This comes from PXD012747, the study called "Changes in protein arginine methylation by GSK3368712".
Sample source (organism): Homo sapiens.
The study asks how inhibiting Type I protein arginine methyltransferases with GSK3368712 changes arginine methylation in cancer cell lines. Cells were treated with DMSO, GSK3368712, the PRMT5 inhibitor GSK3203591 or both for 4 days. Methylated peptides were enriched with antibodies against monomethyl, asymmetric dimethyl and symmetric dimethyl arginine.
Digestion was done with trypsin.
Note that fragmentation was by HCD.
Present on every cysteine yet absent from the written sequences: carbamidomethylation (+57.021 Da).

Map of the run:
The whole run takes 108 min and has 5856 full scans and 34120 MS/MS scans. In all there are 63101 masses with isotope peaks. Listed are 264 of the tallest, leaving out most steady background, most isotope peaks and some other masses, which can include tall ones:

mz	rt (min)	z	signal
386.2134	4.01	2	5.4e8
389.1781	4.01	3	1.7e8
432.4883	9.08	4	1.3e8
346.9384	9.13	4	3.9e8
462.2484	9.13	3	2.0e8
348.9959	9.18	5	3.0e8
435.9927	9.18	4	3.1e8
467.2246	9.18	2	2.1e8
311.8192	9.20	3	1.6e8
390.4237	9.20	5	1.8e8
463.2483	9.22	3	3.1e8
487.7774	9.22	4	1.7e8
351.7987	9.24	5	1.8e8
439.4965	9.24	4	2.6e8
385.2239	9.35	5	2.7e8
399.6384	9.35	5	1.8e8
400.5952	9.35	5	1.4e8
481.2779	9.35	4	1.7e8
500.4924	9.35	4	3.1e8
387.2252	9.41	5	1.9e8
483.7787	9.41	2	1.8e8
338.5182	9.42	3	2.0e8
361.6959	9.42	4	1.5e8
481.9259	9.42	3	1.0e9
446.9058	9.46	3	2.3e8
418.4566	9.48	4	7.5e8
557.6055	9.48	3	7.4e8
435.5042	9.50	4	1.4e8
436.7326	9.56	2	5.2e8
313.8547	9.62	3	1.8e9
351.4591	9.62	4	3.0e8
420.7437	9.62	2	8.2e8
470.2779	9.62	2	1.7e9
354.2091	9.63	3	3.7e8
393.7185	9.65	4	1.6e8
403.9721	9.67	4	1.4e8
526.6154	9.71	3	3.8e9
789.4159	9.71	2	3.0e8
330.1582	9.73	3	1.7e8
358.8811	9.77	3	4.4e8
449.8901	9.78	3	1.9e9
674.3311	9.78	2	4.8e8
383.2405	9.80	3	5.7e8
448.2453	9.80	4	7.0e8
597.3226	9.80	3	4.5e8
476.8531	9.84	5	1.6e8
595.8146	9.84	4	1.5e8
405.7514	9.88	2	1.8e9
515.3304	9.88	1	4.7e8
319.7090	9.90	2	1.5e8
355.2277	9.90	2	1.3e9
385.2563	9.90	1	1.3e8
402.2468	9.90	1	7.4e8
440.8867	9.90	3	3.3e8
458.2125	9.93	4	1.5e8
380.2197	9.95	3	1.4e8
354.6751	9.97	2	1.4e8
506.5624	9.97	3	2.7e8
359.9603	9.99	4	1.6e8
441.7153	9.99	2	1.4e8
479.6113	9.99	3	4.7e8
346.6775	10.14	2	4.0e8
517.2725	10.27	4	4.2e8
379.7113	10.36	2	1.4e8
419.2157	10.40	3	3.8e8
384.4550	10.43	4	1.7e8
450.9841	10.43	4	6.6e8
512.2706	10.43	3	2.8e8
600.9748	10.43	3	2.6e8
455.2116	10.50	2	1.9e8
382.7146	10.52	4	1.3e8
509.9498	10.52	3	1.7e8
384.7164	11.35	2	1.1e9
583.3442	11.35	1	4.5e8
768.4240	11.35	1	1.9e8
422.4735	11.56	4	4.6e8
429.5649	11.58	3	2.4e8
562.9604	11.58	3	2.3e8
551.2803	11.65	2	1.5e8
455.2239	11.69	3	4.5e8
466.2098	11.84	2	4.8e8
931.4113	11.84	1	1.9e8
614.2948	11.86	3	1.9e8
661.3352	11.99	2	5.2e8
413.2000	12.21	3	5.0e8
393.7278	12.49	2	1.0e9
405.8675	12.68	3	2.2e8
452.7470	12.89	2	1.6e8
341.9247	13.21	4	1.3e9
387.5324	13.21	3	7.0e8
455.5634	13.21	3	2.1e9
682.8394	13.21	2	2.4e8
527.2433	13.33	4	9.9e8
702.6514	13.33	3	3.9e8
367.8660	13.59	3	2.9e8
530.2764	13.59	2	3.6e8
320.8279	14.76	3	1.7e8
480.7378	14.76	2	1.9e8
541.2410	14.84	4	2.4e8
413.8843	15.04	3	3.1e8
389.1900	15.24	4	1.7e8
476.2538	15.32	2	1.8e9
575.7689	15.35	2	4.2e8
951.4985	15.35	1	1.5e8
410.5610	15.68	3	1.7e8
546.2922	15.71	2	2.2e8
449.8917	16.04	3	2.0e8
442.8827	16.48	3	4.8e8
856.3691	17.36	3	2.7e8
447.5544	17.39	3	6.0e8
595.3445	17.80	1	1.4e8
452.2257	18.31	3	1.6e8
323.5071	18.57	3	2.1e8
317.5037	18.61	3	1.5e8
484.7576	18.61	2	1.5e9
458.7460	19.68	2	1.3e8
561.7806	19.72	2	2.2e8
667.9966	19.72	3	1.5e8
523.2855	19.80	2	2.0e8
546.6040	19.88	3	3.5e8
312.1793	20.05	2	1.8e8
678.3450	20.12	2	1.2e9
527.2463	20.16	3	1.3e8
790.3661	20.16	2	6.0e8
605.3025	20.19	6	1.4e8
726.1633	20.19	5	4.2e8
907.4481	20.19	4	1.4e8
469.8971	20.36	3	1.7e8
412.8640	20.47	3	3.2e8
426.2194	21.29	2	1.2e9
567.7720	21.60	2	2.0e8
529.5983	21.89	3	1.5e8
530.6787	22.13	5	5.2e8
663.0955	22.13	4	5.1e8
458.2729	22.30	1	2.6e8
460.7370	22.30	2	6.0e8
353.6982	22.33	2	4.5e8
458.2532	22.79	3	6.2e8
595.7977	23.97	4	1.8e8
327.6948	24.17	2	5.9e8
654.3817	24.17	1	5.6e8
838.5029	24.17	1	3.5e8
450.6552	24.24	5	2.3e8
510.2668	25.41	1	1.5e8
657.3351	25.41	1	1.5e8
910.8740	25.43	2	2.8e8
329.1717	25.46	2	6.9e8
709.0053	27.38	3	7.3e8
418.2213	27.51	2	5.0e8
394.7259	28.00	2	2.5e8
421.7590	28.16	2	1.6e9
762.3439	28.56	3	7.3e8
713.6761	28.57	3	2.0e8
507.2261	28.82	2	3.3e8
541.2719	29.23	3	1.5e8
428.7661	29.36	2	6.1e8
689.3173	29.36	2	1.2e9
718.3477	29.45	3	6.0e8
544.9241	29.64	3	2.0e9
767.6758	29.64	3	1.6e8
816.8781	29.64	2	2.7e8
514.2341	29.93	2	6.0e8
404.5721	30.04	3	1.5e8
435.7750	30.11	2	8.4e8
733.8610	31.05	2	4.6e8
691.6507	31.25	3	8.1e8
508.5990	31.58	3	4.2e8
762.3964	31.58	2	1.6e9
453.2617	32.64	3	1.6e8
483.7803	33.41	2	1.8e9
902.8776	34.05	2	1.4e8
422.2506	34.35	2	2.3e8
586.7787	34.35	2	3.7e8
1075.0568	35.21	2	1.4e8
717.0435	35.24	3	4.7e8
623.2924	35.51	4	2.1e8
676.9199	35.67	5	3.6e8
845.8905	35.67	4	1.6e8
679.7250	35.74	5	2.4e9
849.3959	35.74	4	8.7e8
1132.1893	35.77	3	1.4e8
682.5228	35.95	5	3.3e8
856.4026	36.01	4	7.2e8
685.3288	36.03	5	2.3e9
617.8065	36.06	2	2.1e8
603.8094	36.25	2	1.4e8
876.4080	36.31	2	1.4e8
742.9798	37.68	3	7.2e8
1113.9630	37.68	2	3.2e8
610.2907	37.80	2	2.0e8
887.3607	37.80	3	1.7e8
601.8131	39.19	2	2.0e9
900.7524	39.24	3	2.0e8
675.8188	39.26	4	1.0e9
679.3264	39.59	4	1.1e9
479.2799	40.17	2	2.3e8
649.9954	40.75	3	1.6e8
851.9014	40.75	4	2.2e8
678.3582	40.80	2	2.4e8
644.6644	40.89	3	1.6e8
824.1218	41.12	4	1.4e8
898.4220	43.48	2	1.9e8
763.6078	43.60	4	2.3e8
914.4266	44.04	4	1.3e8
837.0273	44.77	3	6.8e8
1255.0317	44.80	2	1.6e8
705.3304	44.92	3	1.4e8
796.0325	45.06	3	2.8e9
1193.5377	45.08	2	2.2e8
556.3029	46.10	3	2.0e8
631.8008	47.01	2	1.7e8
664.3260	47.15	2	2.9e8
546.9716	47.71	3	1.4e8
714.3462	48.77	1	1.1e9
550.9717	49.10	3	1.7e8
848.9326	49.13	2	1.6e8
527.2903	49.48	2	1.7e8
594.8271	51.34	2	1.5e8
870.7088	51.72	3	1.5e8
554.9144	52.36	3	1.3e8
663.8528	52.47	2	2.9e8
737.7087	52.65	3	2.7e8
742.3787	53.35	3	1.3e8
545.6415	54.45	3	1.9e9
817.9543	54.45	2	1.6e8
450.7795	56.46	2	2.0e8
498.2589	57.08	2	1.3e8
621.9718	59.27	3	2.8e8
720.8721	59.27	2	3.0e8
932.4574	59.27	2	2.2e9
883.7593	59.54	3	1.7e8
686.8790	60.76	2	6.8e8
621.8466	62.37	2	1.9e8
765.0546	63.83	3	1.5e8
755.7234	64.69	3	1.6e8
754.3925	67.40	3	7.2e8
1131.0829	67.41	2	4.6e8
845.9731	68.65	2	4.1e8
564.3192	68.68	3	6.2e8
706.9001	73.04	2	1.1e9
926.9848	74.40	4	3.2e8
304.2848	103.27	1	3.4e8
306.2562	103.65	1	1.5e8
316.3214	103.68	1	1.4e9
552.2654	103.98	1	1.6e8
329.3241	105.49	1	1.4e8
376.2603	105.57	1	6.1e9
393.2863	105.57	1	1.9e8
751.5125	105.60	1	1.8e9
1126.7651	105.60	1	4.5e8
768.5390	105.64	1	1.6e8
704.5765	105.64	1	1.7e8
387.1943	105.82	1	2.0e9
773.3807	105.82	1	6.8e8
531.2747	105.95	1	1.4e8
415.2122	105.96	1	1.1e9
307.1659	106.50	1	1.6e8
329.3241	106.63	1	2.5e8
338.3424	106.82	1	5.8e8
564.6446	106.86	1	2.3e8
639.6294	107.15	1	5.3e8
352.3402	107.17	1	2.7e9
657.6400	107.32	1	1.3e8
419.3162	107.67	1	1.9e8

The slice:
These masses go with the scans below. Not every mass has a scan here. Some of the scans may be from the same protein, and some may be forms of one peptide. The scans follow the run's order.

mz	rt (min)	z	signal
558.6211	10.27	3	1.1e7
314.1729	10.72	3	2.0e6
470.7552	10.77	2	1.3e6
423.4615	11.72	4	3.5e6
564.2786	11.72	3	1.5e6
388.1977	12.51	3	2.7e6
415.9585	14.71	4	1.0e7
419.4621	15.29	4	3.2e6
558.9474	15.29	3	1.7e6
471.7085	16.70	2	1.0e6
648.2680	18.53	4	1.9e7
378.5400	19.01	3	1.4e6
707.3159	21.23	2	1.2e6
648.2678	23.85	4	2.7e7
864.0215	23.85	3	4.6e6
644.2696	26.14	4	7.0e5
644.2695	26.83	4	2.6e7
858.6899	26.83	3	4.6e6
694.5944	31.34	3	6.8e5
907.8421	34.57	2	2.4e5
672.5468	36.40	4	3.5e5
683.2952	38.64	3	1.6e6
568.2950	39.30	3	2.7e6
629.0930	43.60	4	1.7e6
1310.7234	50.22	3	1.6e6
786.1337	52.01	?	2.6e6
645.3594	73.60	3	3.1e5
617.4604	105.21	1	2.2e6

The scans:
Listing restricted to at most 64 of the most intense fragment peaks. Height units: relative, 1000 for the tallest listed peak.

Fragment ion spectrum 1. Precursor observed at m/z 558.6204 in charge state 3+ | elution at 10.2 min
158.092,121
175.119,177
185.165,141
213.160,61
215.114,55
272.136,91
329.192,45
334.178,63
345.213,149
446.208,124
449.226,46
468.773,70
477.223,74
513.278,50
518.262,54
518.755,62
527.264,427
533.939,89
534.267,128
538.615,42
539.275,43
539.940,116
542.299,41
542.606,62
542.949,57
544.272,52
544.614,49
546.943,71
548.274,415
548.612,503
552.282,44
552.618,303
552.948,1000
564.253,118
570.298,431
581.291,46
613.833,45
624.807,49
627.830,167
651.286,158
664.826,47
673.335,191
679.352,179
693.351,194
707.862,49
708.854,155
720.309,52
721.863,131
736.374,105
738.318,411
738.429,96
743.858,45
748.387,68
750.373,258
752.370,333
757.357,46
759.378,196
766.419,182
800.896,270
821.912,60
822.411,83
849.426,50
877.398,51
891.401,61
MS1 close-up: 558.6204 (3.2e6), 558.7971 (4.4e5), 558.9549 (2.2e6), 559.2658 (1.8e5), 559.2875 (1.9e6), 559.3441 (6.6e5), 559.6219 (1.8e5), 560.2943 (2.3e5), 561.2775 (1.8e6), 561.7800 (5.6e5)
Peak labels:
ion	m/z
y1 +R	175.119
y5	477.223
y6 +S	564.253
y7 +S	651.286
y8 +S	738.318
y12++	581.291
y13++ +S	624.807
y14++ +P	673.335
y14+++	449.226
y15++ +A	708.854
y16++ +S	752.370
b3 +R[Methyl]SA	329.192
b5 +PS	513.278
b6 +G	570.298
b7++ +P	334.178
b8 +V	766.419
b9++ +R[Methyl]	468.773
b13++	627.830
b14++ +M	693.351
b15++ +G	721.863
b16++ +G	750.373
y1-NH3	158.092
y2-NH3	215.114
y3-NH3	272.136
y8-H2O	720.309
y9-NH3	891.401
y9-NH3++	446.208
y11-NH3++	544.272
y14-NH3++	664.826
y16-NH3++	743.858
b6-H2O	552.282
a8	738.429
precursor-H2O+++	552.618
precursor-NH3+++	552.948
Possible identities:
  R[Methyl]SAPSGPVR[Methyl]SSSGMGGR (85%)
From: RNA-binding motif protein, X chromosome (RBMX, P38159)

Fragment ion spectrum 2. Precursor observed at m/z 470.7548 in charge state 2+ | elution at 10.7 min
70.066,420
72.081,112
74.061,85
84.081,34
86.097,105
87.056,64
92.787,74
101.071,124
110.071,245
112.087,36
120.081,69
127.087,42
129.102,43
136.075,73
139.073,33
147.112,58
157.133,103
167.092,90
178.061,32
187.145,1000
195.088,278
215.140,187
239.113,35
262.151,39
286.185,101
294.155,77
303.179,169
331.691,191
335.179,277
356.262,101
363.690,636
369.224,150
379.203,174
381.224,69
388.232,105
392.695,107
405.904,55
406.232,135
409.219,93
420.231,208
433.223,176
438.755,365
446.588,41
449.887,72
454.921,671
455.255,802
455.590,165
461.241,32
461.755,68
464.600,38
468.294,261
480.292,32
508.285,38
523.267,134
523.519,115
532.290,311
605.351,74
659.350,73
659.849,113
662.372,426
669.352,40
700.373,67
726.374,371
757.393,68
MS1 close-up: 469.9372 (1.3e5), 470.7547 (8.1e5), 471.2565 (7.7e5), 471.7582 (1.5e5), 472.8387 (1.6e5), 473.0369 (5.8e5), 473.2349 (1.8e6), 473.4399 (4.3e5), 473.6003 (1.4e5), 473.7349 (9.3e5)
Peak labels:
ion	m/z
y2 +PR[Methyl]	286.185
y3 +M[Oxidation]	433.223
y4 +V	532.290
y5 +H	669.352
y5++	335.179
y6 +G	726.374
y6++	363.690
y7++ +L	420.231
b2 +TL	215.140
b4 +GH	409.219
b5 +V	508.285
y3-CH4SO	369.224
y4-CH4SO	468.294
y5-CH4SO	605.351
y5-CH4SO++	303.179
y6-CH4SO	662.372
y6-CH4SO++	331.691
y7-CH4SO++	388.232
a1	74.061
a2	187.145
a4	381.224
a5	480.292
precursor-CH4SO++	438.755
precursor-H2O++	461.755
int. GH-CO	167.092
int. GH	195.088
int. GHV	294.155
P immonium	70.066
V immonium	72.081
L/I immonium	86.097
H immonium	110.071
Possible identities:
  TLGHVM[Oxidation]PR[Methyl] (99%)
From: 5'-3' exoribonuclease 2 (XRN2, Q9H0D6)

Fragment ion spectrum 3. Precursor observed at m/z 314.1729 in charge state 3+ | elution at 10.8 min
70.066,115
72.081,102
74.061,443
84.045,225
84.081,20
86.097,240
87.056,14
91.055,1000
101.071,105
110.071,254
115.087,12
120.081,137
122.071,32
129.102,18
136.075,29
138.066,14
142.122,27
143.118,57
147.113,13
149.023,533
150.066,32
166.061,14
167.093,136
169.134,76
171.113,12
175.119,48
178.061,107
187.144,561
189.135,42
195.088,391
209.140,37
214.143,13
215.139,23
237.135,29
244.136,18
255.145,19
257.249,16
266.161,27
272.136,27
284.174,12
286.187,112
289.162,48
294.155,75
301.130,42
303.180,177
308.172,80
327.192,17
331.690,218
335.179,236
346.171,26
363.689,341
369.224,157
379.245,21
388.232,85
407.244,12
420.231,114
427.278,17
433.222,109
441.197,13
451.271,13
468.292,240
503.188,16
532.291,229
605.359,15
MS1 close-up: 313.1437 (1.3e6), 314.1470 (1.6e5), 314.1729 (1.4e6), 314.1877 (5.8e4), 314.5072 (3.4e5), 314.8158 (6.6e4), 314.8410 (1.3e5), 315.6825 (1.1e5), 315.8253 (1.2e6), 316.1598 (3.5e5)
Same neutral mass as scan 2, in a different charge state and at about the same time. Shared peaks include that scan's b2, y2, y3, y4, y5++, y6++ and y7++.
Peak labels:
ion	m/z
y1 +R[Methyl]	189.135
y2 +P	286.187
y3 +M[Oxidation]	433.222
y4 +V	532.291
y5++ +H	335.179
y6++ +G	363.689
y7++ +L	420.231
b2 +TL	215.139
y3-CH4SO	369.224
y4-CH4SO	468.292
y5-CH4SO++	303.180
y6-CH4SO++	331.690
y7-CH4SO++	388.232
a1	74.061
a2	187.144
precursor-H2O+++	308.172
int. LG-CO	143.118
int. GH-CO	167.093
int. LG	171.113
int. GH	195.088
int. HV-CO	209.140
int. HV	237.135
int. GHV	294.155
P immonium	70.066
V immonium	72.081
L/I immonium	86.097
H immonium	110.071
Possible identities:
  TLGHVM[Oxidation]PR[Methyl] (99%)
From: 5'-3' exoribonuclease 2 (XRN2, Q9H0D6)

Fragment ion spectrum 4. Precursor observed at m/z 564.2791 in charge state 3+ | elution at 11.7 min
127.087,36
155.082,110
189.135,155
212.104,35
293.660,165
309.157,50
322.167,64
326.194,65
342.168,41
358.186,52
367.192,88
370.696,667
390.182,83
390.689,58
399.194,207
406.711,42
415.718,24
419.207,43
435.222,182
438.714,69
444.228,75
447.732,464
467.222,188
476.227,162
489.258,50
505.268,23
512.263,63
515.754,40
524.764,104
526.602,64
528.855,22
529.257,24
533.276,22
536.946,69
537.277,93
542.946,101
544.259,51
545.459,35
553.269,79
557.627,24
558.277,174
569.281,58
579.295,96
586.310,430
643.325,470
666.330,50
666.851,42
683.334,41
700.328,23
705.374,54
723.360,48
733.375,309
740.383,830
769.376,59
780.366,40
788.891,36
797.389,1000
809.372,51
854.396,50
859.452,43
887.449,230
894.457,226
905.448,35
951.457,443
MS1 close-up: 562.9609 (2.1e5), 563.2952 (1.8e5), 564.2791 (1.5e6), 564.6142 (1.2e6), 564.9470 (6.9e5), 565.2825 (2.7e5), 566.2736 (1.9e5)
Peak labels:
ion	m/z
y1 +R[Methyl]	189.135
y2 +H	326.194
y3 +Y	489.258
y4 +P	586.310
y4++	293.660
y5 +G	643.325
y5++	322.167
y6 +P	740.383
y6++	370.696
y8 +PG	894.457
y8++	447.732
y10++ +PG	524.764
y13++ +R[Methyl]GG	666.851
y15++ +PM[Oxidation]	788.891
b3 +GGP	212.104
b5 +M[Oxidation]R[Methyl]	529.257
b9++	399.194
b11 +PG	951.457
b11++	476.227
b13++ +PG	553.269
b15++ +PY	683.334
y4-NH3	569.281
y6-NH3	723.360
y7-NH3	780.366
y7-NH3++	390.689
b9-CH4SO	733.375
b9-H2O++	390.182
b10-H2O++	438.714
b11-CH4SO	887.449
b11-H2O++	467.222
b12-H2O++	515.754
b13-H2O++	544.259
precursor-CH4SO+++	542.946
precursor-H2O+++	558.277
int. GP-CO	127.087
int. GP	155.082
int. GPGP	309.157
Possible identities:
  GGPM[Oxidation]R[Methyl]GGPGPGPGPYHR[Methyl] (90%)
From: Serine/threonine-protein phosphatase 1 regulatory subunit 10 (PPP1R10, Q96QC0)

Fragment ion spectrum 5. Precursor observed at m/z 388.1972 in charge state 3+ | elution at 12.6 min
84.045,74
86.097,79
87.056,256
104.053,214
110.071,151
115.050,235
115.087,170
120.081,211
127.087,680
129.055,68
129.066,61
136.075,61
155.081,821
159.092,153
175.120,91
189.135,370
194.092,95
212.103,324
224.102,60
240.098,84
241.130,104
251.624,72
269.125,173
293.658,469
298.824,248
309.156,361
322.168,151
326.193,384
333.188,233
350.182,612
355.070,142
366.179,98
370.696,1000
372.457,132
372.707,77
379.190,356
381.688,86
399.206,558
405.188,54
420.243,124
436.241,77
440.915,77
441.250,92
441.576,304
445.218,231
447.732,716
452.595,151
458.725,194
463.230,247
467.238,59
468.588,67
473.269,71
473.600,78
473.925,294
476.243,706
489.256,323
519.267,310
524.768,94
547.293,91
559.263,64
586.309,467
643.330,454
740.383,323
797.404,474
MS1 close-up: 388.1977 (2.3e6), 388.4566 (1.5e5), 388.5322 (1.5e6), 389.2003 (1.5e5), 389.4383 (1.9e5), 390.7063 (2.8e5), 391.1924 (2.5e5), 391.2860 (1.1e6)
Relative to scan 4, the neutral mass is about 528.25 Da lighter. The peaks in common include that scan's y4, y4++, y5, y5++, y6, y6++, y8++ and y10++.
Peak labels:
ion	m/z
y1 +R[Methyl]	189.135
y2 +H	326.193
y3 +Y	489.256
y4 +P	586.309
y4++	293.658
y5 +G	643.330
y5++	322.168
y6 +P	740.383
y6++	370.696
y7 +G	797.404
y7++	399.206
y8++ +P	447.732
y9++ +G	476.243
y10++ +P	524.768
y10+++	350.182
b2 +GG	115.050
b3 +P	212.103
b4 +G	269.125
b5 +P	366.179
b3-H2O	194.092
b6-H2O	405.188
b8-H2O	559.263
a2	87.056
a4	241.130
int. GP-CO	127.087
int. GP	155.081
int. GPGP	309.156
int. PGPGPG	463.230
H immonium	110.071
Y immonium	136.075
Possible identities:
  GGPGPGPGPYHR[Methyl] (99%)
From: Serine/threonine-protein phosphatase 1 regulatory subunit 10 (PPP1R10, Q96QC0)

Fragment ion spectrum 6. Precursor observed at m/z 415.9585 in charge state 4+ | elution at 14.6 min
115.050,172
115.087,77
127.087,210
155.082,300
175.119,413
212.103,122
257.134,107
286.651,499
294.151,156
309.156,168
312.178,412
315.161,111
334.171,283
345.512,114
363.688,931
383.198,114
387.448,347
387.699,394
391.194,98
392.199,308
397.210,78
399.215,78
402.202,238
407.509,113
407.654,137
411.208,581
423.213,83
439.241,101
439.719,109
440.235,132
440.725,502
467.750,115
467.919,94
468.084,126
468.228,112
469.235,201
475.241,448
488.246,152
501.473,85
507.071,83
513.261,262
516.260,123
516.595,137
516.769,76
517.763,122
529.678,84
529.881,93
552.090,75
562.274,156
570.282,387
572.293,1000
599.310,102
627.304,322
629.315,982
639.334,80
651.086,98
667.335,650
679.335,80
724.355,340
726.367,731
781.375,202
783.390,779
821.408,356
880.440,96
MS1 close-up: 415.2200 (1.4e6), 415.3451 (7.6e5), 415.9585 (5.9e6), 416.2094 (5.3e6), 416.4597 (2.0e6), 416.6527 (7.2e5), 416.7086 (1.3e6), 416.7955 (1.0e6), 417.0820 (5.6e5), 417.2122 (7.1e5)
Relative to scan 5, this peptide measures about 498.24 Da heavier. The peaks in common include that scan's b2 and b3. Shifted by that mass, divided by the ion's charge: scan 5's y10+++ to 516.260 (y15+++ here).
Peak labels:
ion	m/z
y1 +R	175.119
y2 +H	312.178
y3 +Y	475.241
y4 +P	572.293
y4++	286.651
y5 +G	629.315
y5++	315.161
y6 +P	726.367
y6++	363.688
y7 +G	783.390
y7++	392.199
y8 +P	880.440
y8++	440.725
y8+++	294.151
y9++ +G	469.235
y10++ +P	517.763
y10+++	345.512
y13+++ +R[Methyl]GG	440.235
y15+++ +PM	516.260
y15++++	387.448
b2 +GG	115.050
b3 +P	212.103
b5 +MR[Methyl]	513.261
b5++	257.134
b6 +G	570.282
b7 +G	627.304
b8 +P	724.355
b9 +G	781.375
b9++	391.194
b10++ +P	439.719
b11++ +G	468.228
a7	599.310
int. GP-CO	127.087
int. GP	155.082
int. GPGP	309.156
int. PMR[Methyl]	399.215
y15++++ isotope	387.699
y15+++ isotope	516.595
Possible identities:
  GGPMR[Methyl]GGPGPGPGPYHR (99%)
From: Serine/threonine-protein phosphatase 1 regulatory subunit 10 (PPP1R10, Q96QC0)

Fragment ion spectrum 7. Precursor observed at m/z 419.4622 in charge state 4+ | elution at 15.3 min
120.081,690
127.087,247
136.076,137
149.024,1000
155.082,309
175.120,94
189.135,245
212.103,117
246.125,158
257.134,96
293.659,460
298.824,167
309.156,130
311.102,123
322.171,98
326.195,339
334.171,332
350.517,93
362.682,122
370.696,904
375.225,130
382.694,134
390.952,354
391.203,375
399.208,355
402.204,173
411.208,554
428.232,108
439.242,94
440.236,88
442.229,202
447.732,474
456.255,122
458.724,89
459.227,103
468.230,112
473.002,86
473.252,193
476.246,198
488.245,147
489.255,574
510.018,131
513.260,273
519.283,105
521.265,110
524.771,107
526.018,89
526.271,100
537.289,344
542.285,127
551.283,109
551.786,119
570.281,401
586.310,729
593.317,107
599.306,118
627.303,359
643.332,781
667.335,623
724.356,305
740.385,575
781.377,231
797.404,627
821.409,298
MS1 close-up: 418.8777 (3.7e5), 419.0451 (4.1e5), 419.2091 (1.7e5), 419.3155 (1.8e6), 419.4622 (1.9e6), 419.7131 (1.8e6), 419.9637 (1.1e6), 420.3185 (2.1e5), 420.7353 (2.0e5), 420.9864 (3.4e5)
Relative to scan 6, the neutral mass is about 14.01 Da heavier. Recurring here: scan 6's b3, b5, b5++, b6, b7, b8, b9 and b11++. Moved by the same mass, divided by the ion's charge: that scan's y1 to 189.135, y2 to 326.195, y3 to 489.255, y4 to 586.310, y4++ to 293.659.
Peak labels:
ion	m/z
y1 +R[Methyl]	189.135
y2 +H	326.195
y3 +Y	489.255
y4 +P	586.310
y4++	293.659
y5 +G	643.332
y5++	322.171
y6 +P	740.385
y6++	370.696
y7 +G	797.404
y7++	399.208
y8++ +P	447.732
y8+++	298.824
y9++ +G	476.246
y10++ +P	524.771
y15++++	390.952
b3 +GGP	212.103
b5 +MR[Methyl]	513.260
b5++	257.134
b6 +G	570.281
b7 +G	627.303
b8 +P	724.356
b8++	362.682
b9 +G	781.377
b11++ +PG	468.230
b11-H2O++	459.227
a6	542.285
a7	599.306
int. GP-CO	127.087
int. GP	155.082
int. GPGP	309.156
Y immonium	136.076
y15++++ isotope	391.203
Possible identities:
  GGPMR[Methyl]GGPGPGPGPYHR[Methyl] (85%)
From: Serine/threonine-protein phosphatase 1 regulatory subunit 10 (PPP1R10, Q96QC0)

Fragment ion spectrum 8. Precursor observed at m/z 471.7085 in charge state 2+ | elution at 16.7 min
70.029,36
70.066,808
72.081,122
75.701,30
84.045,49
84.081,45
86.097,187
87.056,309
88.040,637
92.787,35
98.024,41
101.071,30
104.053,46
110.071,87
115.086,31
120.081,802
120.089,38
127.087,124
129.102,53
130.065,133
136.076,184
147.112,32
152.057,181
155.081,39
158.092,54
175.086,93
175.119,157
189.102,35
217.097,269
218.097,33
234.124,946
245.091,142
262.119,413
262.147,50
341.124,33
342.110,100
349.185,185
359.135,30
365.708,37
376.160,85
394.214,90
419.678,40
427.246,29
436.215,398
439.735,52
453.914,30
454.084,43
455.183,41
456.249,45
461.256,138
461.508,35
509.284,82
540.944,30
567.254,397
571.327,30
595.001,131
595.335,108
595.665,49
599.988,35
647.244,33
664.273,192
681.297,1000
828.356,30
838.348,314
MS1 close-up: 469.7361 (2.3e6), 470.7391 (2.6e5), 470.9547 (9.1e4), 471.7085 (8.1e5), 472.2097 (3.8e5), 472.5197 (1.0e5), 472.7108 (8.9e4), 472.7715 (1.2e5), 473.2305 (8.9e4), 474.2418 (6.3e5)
Peak labels:
ion	m/z
y1 +R	175.119
y2 +S	262.147
y3 +S	349.185
y4 +S	436.215
y5 +M	567.254
y6 +N	681.297
y7 +F	828.356
b2 +NF	262.119
b3 +N	376.160
y1-NH3	158.092
y6-NH3	664.273
b2-NH3	245.091
b3-NH3	359.135
a1	87.056
a2	234.124
M immonium	104.053
F immonium	120.081
Possible identities:
  NFNMSSSR (99%)
From: RNA-binding motif protein, X chromosome (RBMX, P38159) (or a close relative)

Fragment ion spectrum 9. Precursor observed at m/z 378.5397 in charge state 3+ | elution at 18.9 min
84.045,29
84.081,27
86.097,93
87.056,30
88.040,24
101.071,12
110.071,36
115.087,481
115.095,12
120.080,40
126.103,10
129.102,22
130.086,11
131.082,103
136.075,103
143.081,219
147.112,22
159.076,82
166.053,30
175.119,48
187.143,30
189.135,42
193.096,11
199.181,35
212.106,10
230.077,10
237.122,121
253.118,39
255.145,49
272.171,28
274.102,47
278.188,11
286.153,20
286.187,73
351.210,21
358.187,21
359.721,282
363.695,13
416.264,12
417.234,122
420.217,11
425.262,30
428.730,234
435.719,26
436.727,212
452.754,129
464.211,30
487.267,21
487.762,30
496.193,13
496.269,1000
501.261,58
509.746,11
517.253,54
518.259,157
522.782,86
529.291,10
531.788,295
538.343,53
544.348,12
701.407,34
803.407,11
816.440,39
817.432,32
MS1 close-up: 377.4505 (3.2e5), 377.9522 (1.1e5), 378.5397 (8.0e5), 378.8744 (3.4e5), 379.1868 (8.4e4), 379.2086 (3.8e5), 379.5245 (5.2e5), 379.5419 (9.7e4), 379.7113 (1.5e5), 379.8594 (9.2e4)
Peak labels:
ion	m/z
y1 +R	175.119
y2 +P	272.171
y4++ +LR[Methyl]	278.188
y5++ +Y	359.721
y6++ +D	417.234
y7++ +A	452.754
y8++ +S	496.269
y9++ +A	531.788
b2 +AA	143.081
y2-NH3	255.145
y3-NH3	425.262
y4-NH3	538.343
y5-NH3	701.407
y5-NH3++	351.210
y6-NH3	816.440
y8-H2O++	487.267
y9-H2O++	522.782
b3-H2O	212.106
a2	115.087
int. AS-CO	131.082
int. AS	159.076
int. SAD	274.102
L/I immonium	86.097
D immonium	88.040
Y immonium	136.075
Possible identities:
  AASADYLR[Methyl]PR (98%)
From: Eukaryotic translation initiation factor 4E transporter (EIF4ENIF1, Q9NRA8)

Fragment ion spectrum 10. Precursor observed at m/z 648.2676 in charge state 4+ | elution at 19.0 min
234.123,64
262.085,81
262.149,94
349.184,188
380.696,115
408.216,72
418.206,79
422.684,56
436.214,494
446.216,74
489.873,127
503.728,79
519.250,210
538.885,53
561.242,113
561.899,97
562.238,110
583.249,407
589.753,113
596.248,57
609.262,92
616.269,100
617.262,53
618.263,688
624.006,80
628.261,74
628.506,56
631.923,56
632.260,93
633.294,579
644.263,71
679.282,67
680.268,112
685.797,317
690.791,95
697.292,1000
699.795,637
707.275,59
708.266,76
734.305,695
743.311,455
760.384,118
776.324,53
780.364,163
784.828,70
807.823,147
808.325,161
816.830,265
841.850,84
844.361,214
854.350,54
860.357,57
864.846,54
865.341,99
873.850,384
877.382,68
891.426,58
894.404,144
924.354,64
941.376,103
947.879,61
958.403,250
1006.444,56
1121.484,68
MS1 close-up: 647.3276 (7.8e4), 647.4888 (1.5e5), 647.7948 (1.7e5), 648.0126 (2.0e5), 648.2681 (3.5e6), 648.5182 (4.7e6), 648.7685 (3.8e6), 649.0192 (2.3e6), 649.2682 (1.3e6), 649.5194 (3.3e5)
Relative to scan 8, this peptide measures about 1647.64 Da heavier. Recurring here: that scan's y2, y3 and y4.
Peak labels:
ion	m/z
y2 +SR	262.149
y3 +S	349.184
y4 +S	436.214
y5 +M[Oxidation]	583.249
y6 +N	697.292
y7 +F	844.361
y7++	422.684
y8 +N	958.403
b8	760.384
b8++	380.696
b9 +M	891.426
b9++	446.216
b10 +D	1006.444
b10++	503.728
b11 +D	1121.484
b11++	561.242
b12++ +G	589.753
b13++ +G	618.263
b14++ +Y	699.795
b15++ +S	743.311
b16++ +M[Oxidation]	816.830
b17++ +N	873.850
b18+++ +F	631.923
y4-H2O	418.206
y5-CH4SO	519.250
y6-CH4SO	633.294
y6-H2O	679.282
y6-NH3	680.268
y7-CH4SO	780.364
y8-CH4SO	894.404
y8-NH3	941.376
b3-H2O	234.123
b13-H2O++	609.262
b14-H2O++	690.791
b15-H2O++	734.305
b16-H2O++	807.823
b17-H2O++	864.846
b17-NH3++	865.341
int. M[Oxidation]N	262.085
b18+++ isotope	632.260
b16-H2O++ isotope	808.325
Possible identities:
  GPPSR[Methyl]GGHMDDGGYSM[Oxidation]NFNM[Oxidation]SSSR (99%)
From: RNA-binding motif protein, X chromosome (RBMX, P38159) (or a close relative)

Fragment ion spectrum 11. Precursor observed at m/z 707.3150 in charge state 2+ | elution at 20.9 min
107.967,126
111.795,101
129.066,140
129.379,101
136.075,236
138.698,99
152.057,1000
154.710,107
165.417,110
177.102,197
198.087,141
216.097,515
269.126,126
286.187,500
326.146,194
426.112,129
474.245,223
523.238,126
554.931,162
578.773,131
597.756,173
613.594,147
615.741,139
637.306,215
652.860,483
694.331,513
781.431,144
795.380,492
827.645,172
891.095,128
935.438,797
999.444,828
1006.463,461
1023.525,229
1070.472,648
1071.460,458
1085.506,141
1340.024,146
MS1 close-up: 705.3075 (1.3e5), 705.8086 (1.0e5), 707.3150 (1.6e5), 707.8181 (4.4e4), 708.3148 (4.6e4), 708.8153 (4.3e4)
Peak labels:
ion	m/z
y2 +PR[Methyl]	286.187
y4 +GM	474.245
y5 +Y	637.306
y6 +G	694.331
y7 +T	795.380
y9 +GM[Oxidation]	999.444
y10 +A	1070.472
b2 +GA	129.066
b3 +S	216.097
y9-CH4SO	935.438
b3-H2O	198.087
b4-H2O	326.146
Y immonium	136.075
Possible identities:
  GASQAGM[Oxidation]TGYGMPR[Methyl] (99%)
From: Transgelin-2 (TAGLN2, P37802) (or a close relative)

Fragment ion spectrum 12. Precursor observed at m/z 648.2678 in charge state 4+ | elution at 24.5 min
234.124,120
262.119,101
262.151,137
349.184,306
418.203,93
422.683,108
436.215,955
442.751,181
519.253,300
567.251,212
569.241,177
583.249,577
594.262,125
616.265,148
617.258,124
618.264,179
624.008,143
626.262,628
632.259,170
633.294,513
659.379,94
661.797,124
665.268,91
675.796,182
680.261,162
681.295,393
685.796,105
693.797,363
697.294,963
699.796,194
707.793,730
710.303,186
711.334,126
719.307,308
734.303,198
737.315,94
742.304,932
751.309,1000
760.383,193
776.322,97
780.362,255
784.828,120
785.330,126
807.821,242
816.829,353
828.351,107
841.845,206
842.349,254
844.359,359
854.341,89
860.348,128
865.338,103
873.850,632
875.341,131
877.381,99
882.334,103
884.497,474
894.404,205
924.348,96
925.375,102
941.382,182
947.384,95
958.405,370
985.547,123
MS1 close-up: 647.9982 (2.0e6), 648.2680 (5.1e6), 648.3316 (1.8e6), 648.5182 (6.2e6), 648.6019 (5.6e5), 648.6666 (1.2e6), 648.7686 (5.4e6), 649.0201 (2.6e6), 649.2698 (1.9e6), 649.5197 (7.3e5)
Same precursor as scan 10, but 6 min later. A modification may sit on another residue here, which would move the fragments between the two sites. Shared peaks include that scan's y2, y3, y4, y5, y6, y7, y7++ and y8.
Peak labels:
ion	m/z
y2 +SR	262.151
y3 +S	349.184
y4 +S	436.215
y5 +M[Oxidation]	583.249
y6 +N	697.294
y7 +F	844.359
y7++	422.683
y8 +N	958.405
b8	760.383
b11++ +M[Oxidation]DD	569.241
b13++ +GG	626.262
b14++ +Y	707.793
b15++ +S	751.309
b16++ +M	816.829
b17++ +N	873.850
b18++ +F	947.384
y4-H2O	418.203
y5-CH4SO	519.253
y6-CH4SO	633.294
y6-NH3	680.261
y7-CH4SO	780.362
y8-CH4SO	894.404
y8-NH3	941.382
b3-H2O	234.124
b13-H2O++	617.258
b15-H2O++	742.304
b16-H2O++	807.821
b17-NH3++	865.338
int. NF	262.119
Possible identities:
  GPPSR[Methyl]GGHM[Oxidation]DDGGYSMNFNM[Oxidation]SSSR (99%)
From: RNA-binding motif protein, X chromosome (RBMX, P38159) (or a close relative)

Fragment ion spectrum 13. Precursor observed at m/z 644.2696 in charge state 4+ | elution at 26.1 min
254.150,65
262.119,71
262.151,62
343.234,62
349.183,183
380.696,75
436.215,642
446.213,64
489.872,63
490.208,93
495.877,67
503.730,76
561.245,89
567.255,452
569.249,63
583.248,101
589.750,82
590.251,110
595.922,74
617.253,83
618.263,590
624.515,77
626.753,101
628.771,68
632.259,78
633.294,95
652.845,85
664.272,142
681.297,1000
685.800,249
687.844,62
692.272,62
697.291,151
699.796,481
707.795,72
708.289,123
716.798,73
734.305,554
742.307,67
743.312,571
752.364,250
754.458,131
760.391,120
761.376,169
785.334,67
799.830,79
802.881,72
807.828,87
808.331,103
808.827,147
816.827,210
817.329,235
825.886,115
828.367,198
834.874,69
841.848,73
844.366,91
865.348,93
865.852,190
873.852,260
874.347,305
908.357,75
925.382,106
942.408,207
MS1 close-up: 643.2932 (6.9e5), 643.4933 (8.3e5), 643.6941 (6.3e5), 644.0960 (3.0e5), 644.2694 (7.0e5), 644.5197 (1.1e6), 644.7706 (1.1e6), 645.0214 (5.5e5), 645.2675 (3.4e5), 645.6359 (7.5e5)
Relative to scan 10, this peptide measures about 15.99 Da lighter. The peaks in common include scan 10's b13++, b14++, b15++, b16++, b17++, y2, y3 and y4. Shifted by that mass: that scan's y5 to 567.255, y6 to 681.297, y7 to 828.367, y8 to 942.408.
Peak labels:
ion	m/z
y2 +SR	262.151
y3 +S	349.183
y4 +S	436.215
y5 +M	567.255
y6 +N	681.297
y7 +F	828.367
y8 +N	942.408
b8	760.391
b8++	380.696
b9++ +M	446.213
b10++ +D	503.730
b11++ +D	561.245
b12++ +G	589.750
b13++ +G	618.263
b14++ +Y	699.796
b15++ +S	743.312
b15+++	495.877
b16++ +M[Oxidation]	816.827
b17++ +N	873.852
y6-NH3	664.272
y8-NH3	925.382
b15-H2O++	734.305
b16-H2O++	807.828
int. NF	262.119
b12++ isotope	590.251
b16-H2O++ isotope	808.331
b16-H2O++ 2nd isotope	808.827
b16++ isotope	817.329
b17++ isotope	874.347
Possible identities:
  GPPSR[Methyl]GGHMDDGGYSM[Oxidation]NFNMSSSR (99%)
From: RNA-binding motif protein, X chromosome (RBMX, P38159) (or a close relative)

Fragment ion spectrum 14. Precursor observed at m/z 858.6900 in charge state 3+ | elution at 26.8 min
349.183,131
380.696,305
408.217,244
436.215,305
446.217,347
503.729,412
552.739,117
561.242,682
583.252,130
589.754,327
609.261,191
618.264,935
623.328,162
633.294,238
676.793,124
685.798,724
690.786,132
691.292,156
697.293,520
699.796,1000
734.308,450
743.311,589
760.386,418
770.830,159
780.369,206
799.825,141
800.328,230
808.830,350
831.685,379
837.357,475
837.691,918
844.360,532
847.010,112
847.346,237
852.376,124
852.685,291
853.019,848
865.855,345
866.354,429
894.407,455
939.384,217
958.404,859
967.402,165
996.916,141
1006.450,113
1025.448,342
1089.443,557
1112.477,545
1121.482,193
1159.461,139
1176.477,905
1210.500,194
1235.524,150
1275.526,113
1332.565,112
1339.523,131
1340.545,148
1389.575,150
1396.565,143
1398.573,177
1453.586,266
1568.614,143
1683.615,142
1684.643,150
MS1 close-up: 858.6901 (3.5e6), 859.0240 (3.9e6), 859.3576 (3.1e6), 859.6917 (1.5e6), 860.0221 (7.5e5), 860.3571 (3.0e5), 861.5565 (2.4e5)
Same neutral mass as scan 13, in a different charge state. A modification may sit on another residue here, which would move the fragments between the two sites. Recurring here: that scan's b10++, b11++, b12++, b13++, b14++, b15++, y3 and y4.
Peak labels:
ion	m/z
y3 +SSR	349.183
y4 +S	436.215
y5 +M[Oxidation]	583.252
y6 +N	697.293
y7 +F	844.360
y8 +N	958.404
y9 +M	1089.443
y10 +S	1176.477
y12 +GY	1396.565
y13 +G	1453.586
y14 +D	1568.614
y22++	1210.500
b7	623.328
b8 +H	760.386
b8++	380.696
b9++ +M	446.217
b10 +D	1006.450
b10++	503.729
b11 +D	1121.482
b11++	561.242
b12++ +G	589.754
b13 +G	1235.524
b13++	618.264
b14 +Y	1398.573
b14++	699.796
b15++ +S	743.311
b16++ +M	808.830
b17++ +N	865.855
b18++ +F	939.384
y6-CH4SO	633.294
y7-CH4SO	780.369
y8-CH4SO	894.407
y9-CH4SO	1025.448
y10-CH4SO	1112.477
y10-NH3	1159.461
y12-CH4SO	1332.565
b13-H2O++	609.261
b14-H2O++	690.786
b15-H2O++	734.308
b16-H2O++	799.825
b16-NH3++	800.328
precursor-CH4SO+++	837.357
precursor-H2O+++	852.685
precursor-NH3+++	853.019
b14-H2O++ isotope	691.292
precursor-CH4SO+++ isotope	837.691
b17++ isotope	866.354
Possible identities:
  GPPSR[Methyl]GGHMDDGGYSMNFNM[Oxidation]SSSR (99%)
From: RNA-binding motif protein, X chromosome (RBMX, P38159) (or a close relative)

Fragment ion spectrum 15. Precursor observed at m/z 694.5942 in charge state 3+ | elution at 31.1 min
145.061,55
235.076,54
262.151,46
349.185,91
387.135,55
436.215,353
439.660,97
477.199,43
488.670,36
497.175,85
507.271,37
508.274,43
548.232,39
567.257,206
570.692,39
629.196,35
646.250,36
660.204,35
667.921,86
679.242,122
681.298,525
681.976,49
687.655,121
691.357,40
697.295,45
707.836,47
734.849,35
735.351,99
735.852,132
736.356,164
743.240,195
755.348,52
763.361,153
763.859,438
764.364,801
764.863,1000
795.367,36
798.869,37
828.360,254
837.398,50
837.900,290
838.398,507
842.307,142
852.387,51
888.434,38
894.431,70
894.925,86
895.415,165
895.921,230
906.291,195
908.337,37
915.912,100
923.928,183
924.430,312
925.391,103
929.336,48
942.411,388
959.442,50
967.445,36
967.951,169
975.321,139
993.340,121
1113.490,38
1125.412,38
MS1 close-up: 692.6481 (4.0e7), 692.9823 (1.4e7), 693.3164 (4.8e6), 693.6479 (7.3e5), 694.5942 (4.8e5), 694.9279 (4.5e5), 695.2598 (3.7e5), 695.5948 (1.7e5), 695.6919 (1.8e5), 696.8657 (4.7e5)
Compared with scan 14, the neutral mass is about 492.29 Da lighter. Recurring here: that scan's y3 and y4. Moved by the same mass, divided by the ion's charge: scan 14's b11 to 629.196 (b6 here), b13 to 743.240 (b8 here), b14 to 906.291 (b9 here), b15++ to 497.175 (b10++ here).
Peak labels:
ion	m/z
y2 +SR	262.151
y3 +S	349.185
y4 +S	436.215
y5 +M	567.257
y6 +N	681.298
y7 +F	828.360
y8 +N	942.411
y15++	842.307
b6	629.196
b8 +GG	743.240
b9 +Y	906.291
b10 +S	993.340
b10++	497.175
b11++ +M[Oxidation]	570.692
y8-NH3	925.391
b8-CH4SO	679.242
b10-CH4SO	929.336
b10-H2O	975.321
Possible identities:
  GGHM[Oxidation]DDGGYSM[Oxidation]NFNMSSSR (75%)
From: RNA-binding motif protein, X chromosome (RBMX, P38159) (or a close relative), if the peptide is right

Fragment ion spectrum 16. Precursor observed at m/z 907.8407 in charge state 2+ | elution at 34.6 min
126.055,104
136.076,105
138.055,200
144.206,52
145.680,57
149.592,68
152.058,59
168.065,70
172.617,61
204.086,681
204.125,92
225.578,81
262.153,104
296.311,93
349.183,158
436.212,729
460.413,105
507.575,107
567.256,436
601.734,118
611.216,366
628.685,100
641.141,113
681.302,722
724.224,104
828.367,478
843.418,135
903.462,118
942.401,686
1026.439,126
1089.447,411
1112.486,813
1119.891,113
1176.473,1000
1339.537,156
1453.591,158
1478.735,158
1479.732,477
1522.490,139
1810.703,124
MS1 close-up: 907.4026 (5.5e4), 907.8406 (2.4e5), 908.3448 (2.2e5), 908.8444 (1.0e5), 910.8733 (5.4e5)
Against scan 14, this peptide measures about 759.38 Da lighter. Recurring here: scan 14's y3, y4, y9, y10 and y13.
Peak labels:
ion	m/z
y2 +SR	262.153
y3 +S	349.183
y4 +S	436.212
y5 +M	567.256
y6 +N	681.302
y7 +F	828.367
y8 +N	942.401
y9 +M[Oxidation]	1089.447
y10 +S	1176.473
y11 +Y	1339.537
y13 +GG	1453.591
y10-CH4SO	1112.486
Y immonium	136.076
Possible identities:
  MDDGGYSM[Oxidation]NFNMSSSR (99%)
From: RNA-binding motif protein, X chromosome (RBMX, P38159) (or a close relative)

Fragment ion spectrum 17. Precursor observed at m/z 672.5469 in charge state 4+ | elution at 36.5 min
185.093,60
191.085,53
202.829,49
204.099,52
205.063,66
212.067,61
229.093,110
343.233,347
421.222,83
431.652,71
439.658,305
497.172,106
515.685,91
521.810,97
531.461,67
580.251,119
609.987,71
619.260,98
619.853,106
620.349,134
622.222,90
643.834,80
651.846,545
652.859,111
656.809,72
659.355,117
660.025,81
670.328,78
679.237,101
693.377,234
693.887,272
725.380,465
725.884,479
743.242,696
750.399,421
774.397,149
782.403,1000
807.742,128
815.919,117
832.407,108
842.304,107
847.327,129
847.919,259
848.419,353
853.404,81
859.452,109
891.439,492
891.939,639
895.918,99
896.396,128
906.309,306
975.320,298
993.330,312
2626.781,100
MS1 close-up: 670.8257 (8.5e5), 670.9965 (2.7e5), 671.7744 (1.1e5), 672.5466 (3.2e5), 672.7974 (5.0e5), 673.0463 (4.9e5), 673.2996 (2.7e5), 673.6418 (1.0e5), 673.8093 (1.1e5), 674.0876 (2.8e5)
Peak labels:
ion	m/z
y3 +PVK	343.233
y12++	651.846
y13++ +F	725.380
y14++ +N	782.403
y15++ +M	847.919
y16++ +S	891.439
b8	743.242
b9 +Y	906.309
b10 +S	993.330
b10++	497.172
y13-CH4SO++	693.377
y14-CH4SO++	750.399
y15-CH4SO++	815.919
b7-CH4SO	622.222
b9-CH4SO	842.304
b10-H2O	975.320
precursor+++	896.396
y13++ isotope	725.884
y15++ isotope	848.419
y16++ isotope	891.939
Possible identities:
  GGHM[Oxidation]DDGGYSMNFNM[Oxidation]SSSR[Methyl]GPLPVK (90%)
From: RNA-binding motif protein, X chromosome (RBMX, P38159) (or a close relative)

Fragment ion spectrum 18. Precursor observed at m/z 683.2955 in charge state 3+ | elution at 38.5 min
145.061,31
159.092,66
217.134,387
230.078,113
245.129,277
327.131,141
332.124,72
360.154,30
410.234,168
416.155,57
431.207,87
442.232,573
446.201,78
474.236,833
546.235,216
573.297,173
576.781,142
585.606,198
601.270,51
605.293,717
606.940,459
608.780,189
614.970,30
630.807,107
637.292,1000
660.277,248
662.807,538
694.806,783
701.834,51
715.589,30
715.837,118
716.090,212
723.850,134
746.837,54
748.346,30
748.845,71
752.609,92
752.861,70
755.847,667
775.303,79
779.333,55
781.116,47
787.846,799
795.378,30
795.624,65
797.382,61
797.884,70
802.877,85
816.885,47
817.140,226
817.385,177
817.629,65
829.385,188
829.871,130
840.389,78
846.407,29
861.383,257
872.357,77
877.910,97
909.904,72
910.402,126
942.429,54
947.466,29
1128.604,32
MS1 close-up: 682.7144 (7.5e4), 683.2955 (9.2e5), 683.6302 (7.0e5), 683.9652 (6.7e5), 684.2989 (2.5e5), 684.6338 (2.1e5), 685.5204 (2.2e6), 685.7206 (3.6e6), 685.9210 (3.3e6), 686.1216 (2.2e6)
Peak labels:
ion	m/z
y8	947.466
y8++	474.236
y11++ +PGD	608.780
y12++ +G	637.292
y13++ +D	694.806
y14++ +W	787.846
y15++ +F	861.383
y16++ +P	909.904
y16+++	606.940
b3 +GGD	230.078
b4 +P	327.131
b6 +FW	660.277
b7 +D	775.303
y8-CH4SO++	442.232
y11-CH4SO++	576.781
y12-CH4SO++	605.293
y13-CH4SO++	662.807
y14-CH4SO++	755.847
y14-NH3++	779.333
y15-CH4SO++	829.385
y16-CH4SO++	877.910
int. DPF	360.154
int. PFW	431.207
int. DPFW	546.235
W immonium	159.092
y16++ isotope	910.402
Possible identities:
  GGDPFWDGPGDPM[Oxidation]R[Methyl]GGPM[Oxidation]R (80%)
  GGDPFWDGPGDPM[Oxidation]RGGPM[Oxidation]R[Methyl] (10%)
Positional isomers that this scan does not fully resolve.
From: Serine/threonine-protein phosphatase 1 regulatory subunit 10 (PPP1R10, Q96QC0)

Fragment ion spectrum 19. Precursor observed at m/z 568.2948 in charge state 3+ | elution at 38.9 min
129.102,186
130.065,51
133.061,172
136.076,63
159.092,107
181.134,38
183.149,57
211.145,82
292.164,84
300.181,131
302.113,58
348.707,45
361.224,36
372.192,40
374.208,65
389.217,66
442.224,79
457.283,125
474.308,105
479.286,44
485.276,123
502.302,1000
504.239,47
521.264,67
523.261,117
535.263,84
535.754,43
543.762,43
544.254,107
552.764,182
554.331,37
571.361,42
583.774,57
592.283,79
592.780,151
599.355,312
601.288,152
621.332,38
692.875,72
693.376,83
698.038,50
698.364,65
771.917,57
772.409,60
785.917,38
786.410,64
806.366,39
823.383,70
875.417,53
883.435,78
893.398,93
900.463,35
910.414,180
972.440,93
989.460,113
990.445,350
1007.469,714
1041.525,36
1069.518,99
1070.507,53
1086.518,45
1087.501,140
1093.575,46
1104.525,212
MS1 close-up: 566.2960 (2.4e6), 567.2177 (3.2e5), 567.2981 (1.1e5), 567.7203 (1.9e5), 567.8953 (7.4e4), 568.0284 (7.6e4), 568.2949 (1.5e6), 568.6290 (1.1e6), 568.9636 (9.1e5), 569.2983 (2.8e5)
Peak labels:
ion	m/z
y1 +N	133.061
y6	823.383
y7 +S	910.414
y8 +P	1007.469
y8++	504.239
y9 +P	1104.525
y9++	552.764
y10++ +P	601.288
b2 +KY	292.164
b3 +P	389.217
b4 +L	502.302
b5 +P	599.355
b5++	300.181
b6++ +P	348.707
b12++	692.875
b13++ +W	785.917
y2-NH3	302.113
y6-NH3	806.366
y7-NH3	893.398
y8-H2O	989.460
y8-NH3	990.445
y9-H2O	1086.518
y9-NH3	1087.501
y9-H2O++	543.762
y9-NH3++	544.254
y10-H2O++	592.283
y10-NH3++	592.780
b3-NH3	372.192
b4-NH3	485.276
a3	361.224
a4	474.308
a5	571.361
int. PL-CO	183.149
int. PL	211.145
int. YPL	374.208
Y immonium	136.076
W immonium	159.092
b12++ isotope	693.376
Possible identities:
  KYPLPPPSGR[Methyl]YNWN (99%)
From: 5'-3' exoribonuclease 2 (XRN2, Q9H0D6)

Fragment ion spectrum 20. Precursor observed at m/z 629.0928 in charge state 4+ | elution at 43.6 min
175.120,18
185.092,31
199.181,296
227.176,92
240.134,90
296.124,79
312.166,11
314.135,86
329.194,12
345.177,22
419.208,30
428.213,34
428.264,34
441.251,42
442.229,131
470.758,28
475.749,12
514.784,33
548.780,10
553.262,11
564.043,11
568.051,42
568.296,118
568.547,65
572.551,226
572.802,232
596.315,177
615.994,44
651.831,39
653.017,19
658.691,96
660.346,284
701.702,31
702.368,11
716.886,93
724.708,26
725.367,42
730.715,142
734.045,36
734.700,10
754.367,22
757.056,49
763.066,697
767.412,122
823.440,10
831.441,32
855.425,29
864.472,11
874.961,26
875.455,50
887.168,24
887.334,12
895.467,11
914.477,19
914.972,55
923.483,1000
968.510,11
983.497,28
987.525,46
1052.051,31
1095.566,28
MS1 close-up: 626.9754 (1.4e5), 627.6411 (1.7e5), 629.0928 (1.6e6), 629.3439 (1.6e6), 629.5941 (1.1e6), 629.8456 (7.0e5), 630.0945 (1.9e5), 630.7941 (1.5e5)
Peak labels:
ion	m/z
y1 +R	175.120
y3 +PG	329.194
y4 +V	428.264
y8++	441.251
y9++ +F	514.784
y10++ +Y	596.315
y11++ +Q	660.346
y12++ +L	716.886
y13++ +T	767.412
y14++ +Q	831.441
y15++ +S	874.961
y16++ +P	923.483
y16+++	615.994
y17++ +K	987.525
y17+++	658.691
y18++ +E	1052.051
y18+++	701.702
y19++ +S	1095.566
y19+++	730.715
y20+++ +P	763.066
y20++++	572.551
b2 +II	227.176
b17+++	653.017
y3-NH3	312.166
y8-NH3	864.472
y11-NH3++	651.831
y16-H2O++	914.477
y16-NH3++	914.972
a2	199.181
int. PS	185.092
int. PSE-H2O	296.124
int. PSE	314.135
int. SEK	345.177
int. PSEK	442.229
y20++++ isotope	572.802
y15++ isotope	875.455
Possible identities:
  IIPSEKPSQTLQYFPR[Methyl]GEVPGR (99%)
From: B-cell CLL/lymphoma 9 protein (BCL9, O00512)

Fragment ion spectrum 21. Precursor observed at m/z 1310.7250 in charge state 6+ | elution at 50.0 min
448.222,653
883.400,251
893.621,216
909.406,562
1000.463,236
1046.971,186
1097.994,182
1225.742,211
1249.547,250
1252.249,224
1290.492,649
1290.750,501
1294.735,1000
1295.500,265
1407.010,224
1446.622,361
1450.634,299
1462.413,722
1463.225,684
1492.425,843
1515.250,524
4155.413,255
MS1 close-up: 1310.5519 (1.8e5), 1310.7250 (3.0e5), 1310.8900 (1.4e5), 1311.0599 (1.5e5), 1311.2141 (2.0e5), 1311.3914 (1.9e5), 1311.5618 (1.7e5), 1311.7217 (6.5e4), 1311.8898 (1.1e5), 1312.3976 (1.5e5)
Peak labels: -
Possible identities: none found

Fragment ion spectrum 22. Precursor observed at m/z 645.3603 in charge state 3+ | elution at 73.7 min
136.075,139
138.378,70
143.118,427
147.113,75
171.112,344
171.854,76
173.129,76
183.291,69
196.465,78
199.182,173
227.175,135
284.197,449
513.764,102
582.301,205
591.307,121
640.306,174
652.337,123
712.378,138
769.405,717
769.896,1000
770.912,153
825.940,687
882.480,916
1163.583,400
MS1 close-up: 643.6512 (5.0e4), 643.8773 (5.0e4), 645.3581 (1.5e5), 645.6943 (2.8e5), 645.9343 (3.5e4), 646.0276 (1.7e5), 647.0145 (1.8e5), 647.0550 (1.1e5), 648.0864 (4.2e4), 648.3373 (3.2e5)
Peak labels:
ion	m/z
y1 +K	147.113
y8++	513.764
y9 +H	1163.583
y9++	582.301
y11++ +FI	712.378
y12++ +N	769.405
y13++ +I	825.940
y14++ +L	882.480
b2 +GL	171.112
b3 +L	284.197
a2	143.118
int. LL-CO	199.182
int. LL	227.175
Possible identities:
  GLLINFIHHNW[Dioxidation]PSLLK (35%)
From: DNA topoisomerase 2-beta (TOP2B, Q02880), if the peptide is right

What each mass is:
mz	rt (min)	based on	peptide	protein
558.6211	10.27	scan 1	R[Methyl]SAPSGPVR[Methyl]SSSGMGGR	RBMX
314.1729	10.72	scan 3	TLGHVM[Oxidation]PR[Methyl]	XRN2
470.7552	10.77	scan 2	TLGHVM[Oxidation]PR[Methyl]	XRN2
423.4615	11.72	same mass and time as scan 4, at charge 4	GGPM[Oxidation]R[Methyl]GGPGPGPGPYHR[Methyl]	PPP1R10
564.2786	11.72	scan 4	GGPM[Oxidation]R[Methyl]GGPGPGPGPYHR[Methyl]	PPP1R10
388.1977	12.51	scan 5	GGPGPGPGPYHR[Methyl]	PPP1R10
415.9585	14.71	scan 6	GGPMR[Methyl]GGPGPGPGPYHR	PPP1R10
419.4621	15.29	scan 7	GGPMR[Methyl]GGPGPGPGPYHR[Methyl]	PPP1R10
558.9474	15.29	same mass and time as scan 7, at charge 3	GGPMR[Methyl]GGPGPGPGPYHR[Methyl]	PPP1R10
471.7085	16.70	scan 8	NFNMSSSR	RBMX (or a close relative)
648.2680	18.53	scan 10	GPPSR[Methyl]GGHMDDGGYSM[Oxidation]NFNM[Oxidation]SSSR	RBMX (or a close relative)
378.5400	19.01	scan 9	AASADYLR[Methyl]PR	EIF4ENIF1
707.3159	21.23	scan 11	GASQAGM[Oxidation]TGYGMPR[Methyl]	TAGLN2 (or a close relative)
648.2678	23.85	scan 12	GPPSR[Methyl]GGHM[Oxidation]DDGGYSMNFNM[Oxidation]SSSR	RBMX (or a close relative)
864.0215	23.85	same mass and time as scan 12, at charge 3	GPPSR[Methyl]GGHM[Oxidation]DDGGYSMNFNM[Oxidation]SSSR	RBMX (or a close relative)
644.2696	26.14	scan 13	GPPSR[Methyl]GGHMDDGGYSM[Oxidation]NFNMSSSR	RBMX (or a close relative)
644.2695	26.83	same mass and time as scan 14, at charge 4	GPPSR[Methyl]GGHMDDGGYSMNFNM[Oxidation]SSSR	RBMX (or a close relative)
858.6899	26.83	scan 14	GPPSR[Methyl]GGHMDDGGYSMNFNM[Oxidation]SSSR	RBMX (or a close relative)
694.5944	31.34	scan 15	GGHM[Oxidation]DDGGYSM[Oxidation]NFNMSSSR (uncertain)	RBMX (or a close relative), if the peptide is right
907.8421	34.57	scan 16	MDDGGYSM[Oxidation]NFNMSSSR	RBMX (or a close relative)
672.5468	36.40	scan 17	GGHM[Oxidation]DDGGYSMNFNM[Oxidation]SSSR[Methyl]GPLPVK	RBMX (or a close relative)
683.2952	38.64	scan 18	GGDPFWDGPGDPM[Oxidation]R[Methyl]GGPM[Oxidation]R (site uncertain)	PPP1R10
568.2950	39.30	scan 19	KYPLPPPSGR[Methyl]YNWN	XRN2
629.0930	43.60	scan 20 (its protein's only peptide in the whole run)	IIPSEKPSQTLQYFPR[Methyl]GEVPGR	BCL9 (rests on one peptide)
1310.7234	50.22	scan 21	unknown	-
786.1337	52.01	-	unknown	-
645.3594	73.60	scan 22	GLLINFIHHNW[Dioxidation]PSLLK (only a guess)	TOP2B, if the peptide is right
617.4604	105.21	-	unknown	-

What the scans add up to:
- Scans 1, 8, 10, 12, 13, 14, 16 and 17: 5 peptides of RNA-binding motif protein, X chromosome (RBMX, P38159). These scans cover residues 121-150 and 164-180 of its 391 residues. 4 of the peptides could also come from a close relative. Scan 15 may belong here too.
- Scans 2, 3 and 19: 2 peptides of 5'-3' exoribonuclease 2 (XRN2, Q9H0D6). These scans cover residues 817-824 and 937-950 of its 950 residues.
- Scans 4, 5, 6, 7 and 18: 3 peptides of Serine/threonine-protein phosphatase 1 regulatory subunit 10 (PPP1R10, Q96QC0). These scans cover residues 675-705 of its 940 residues.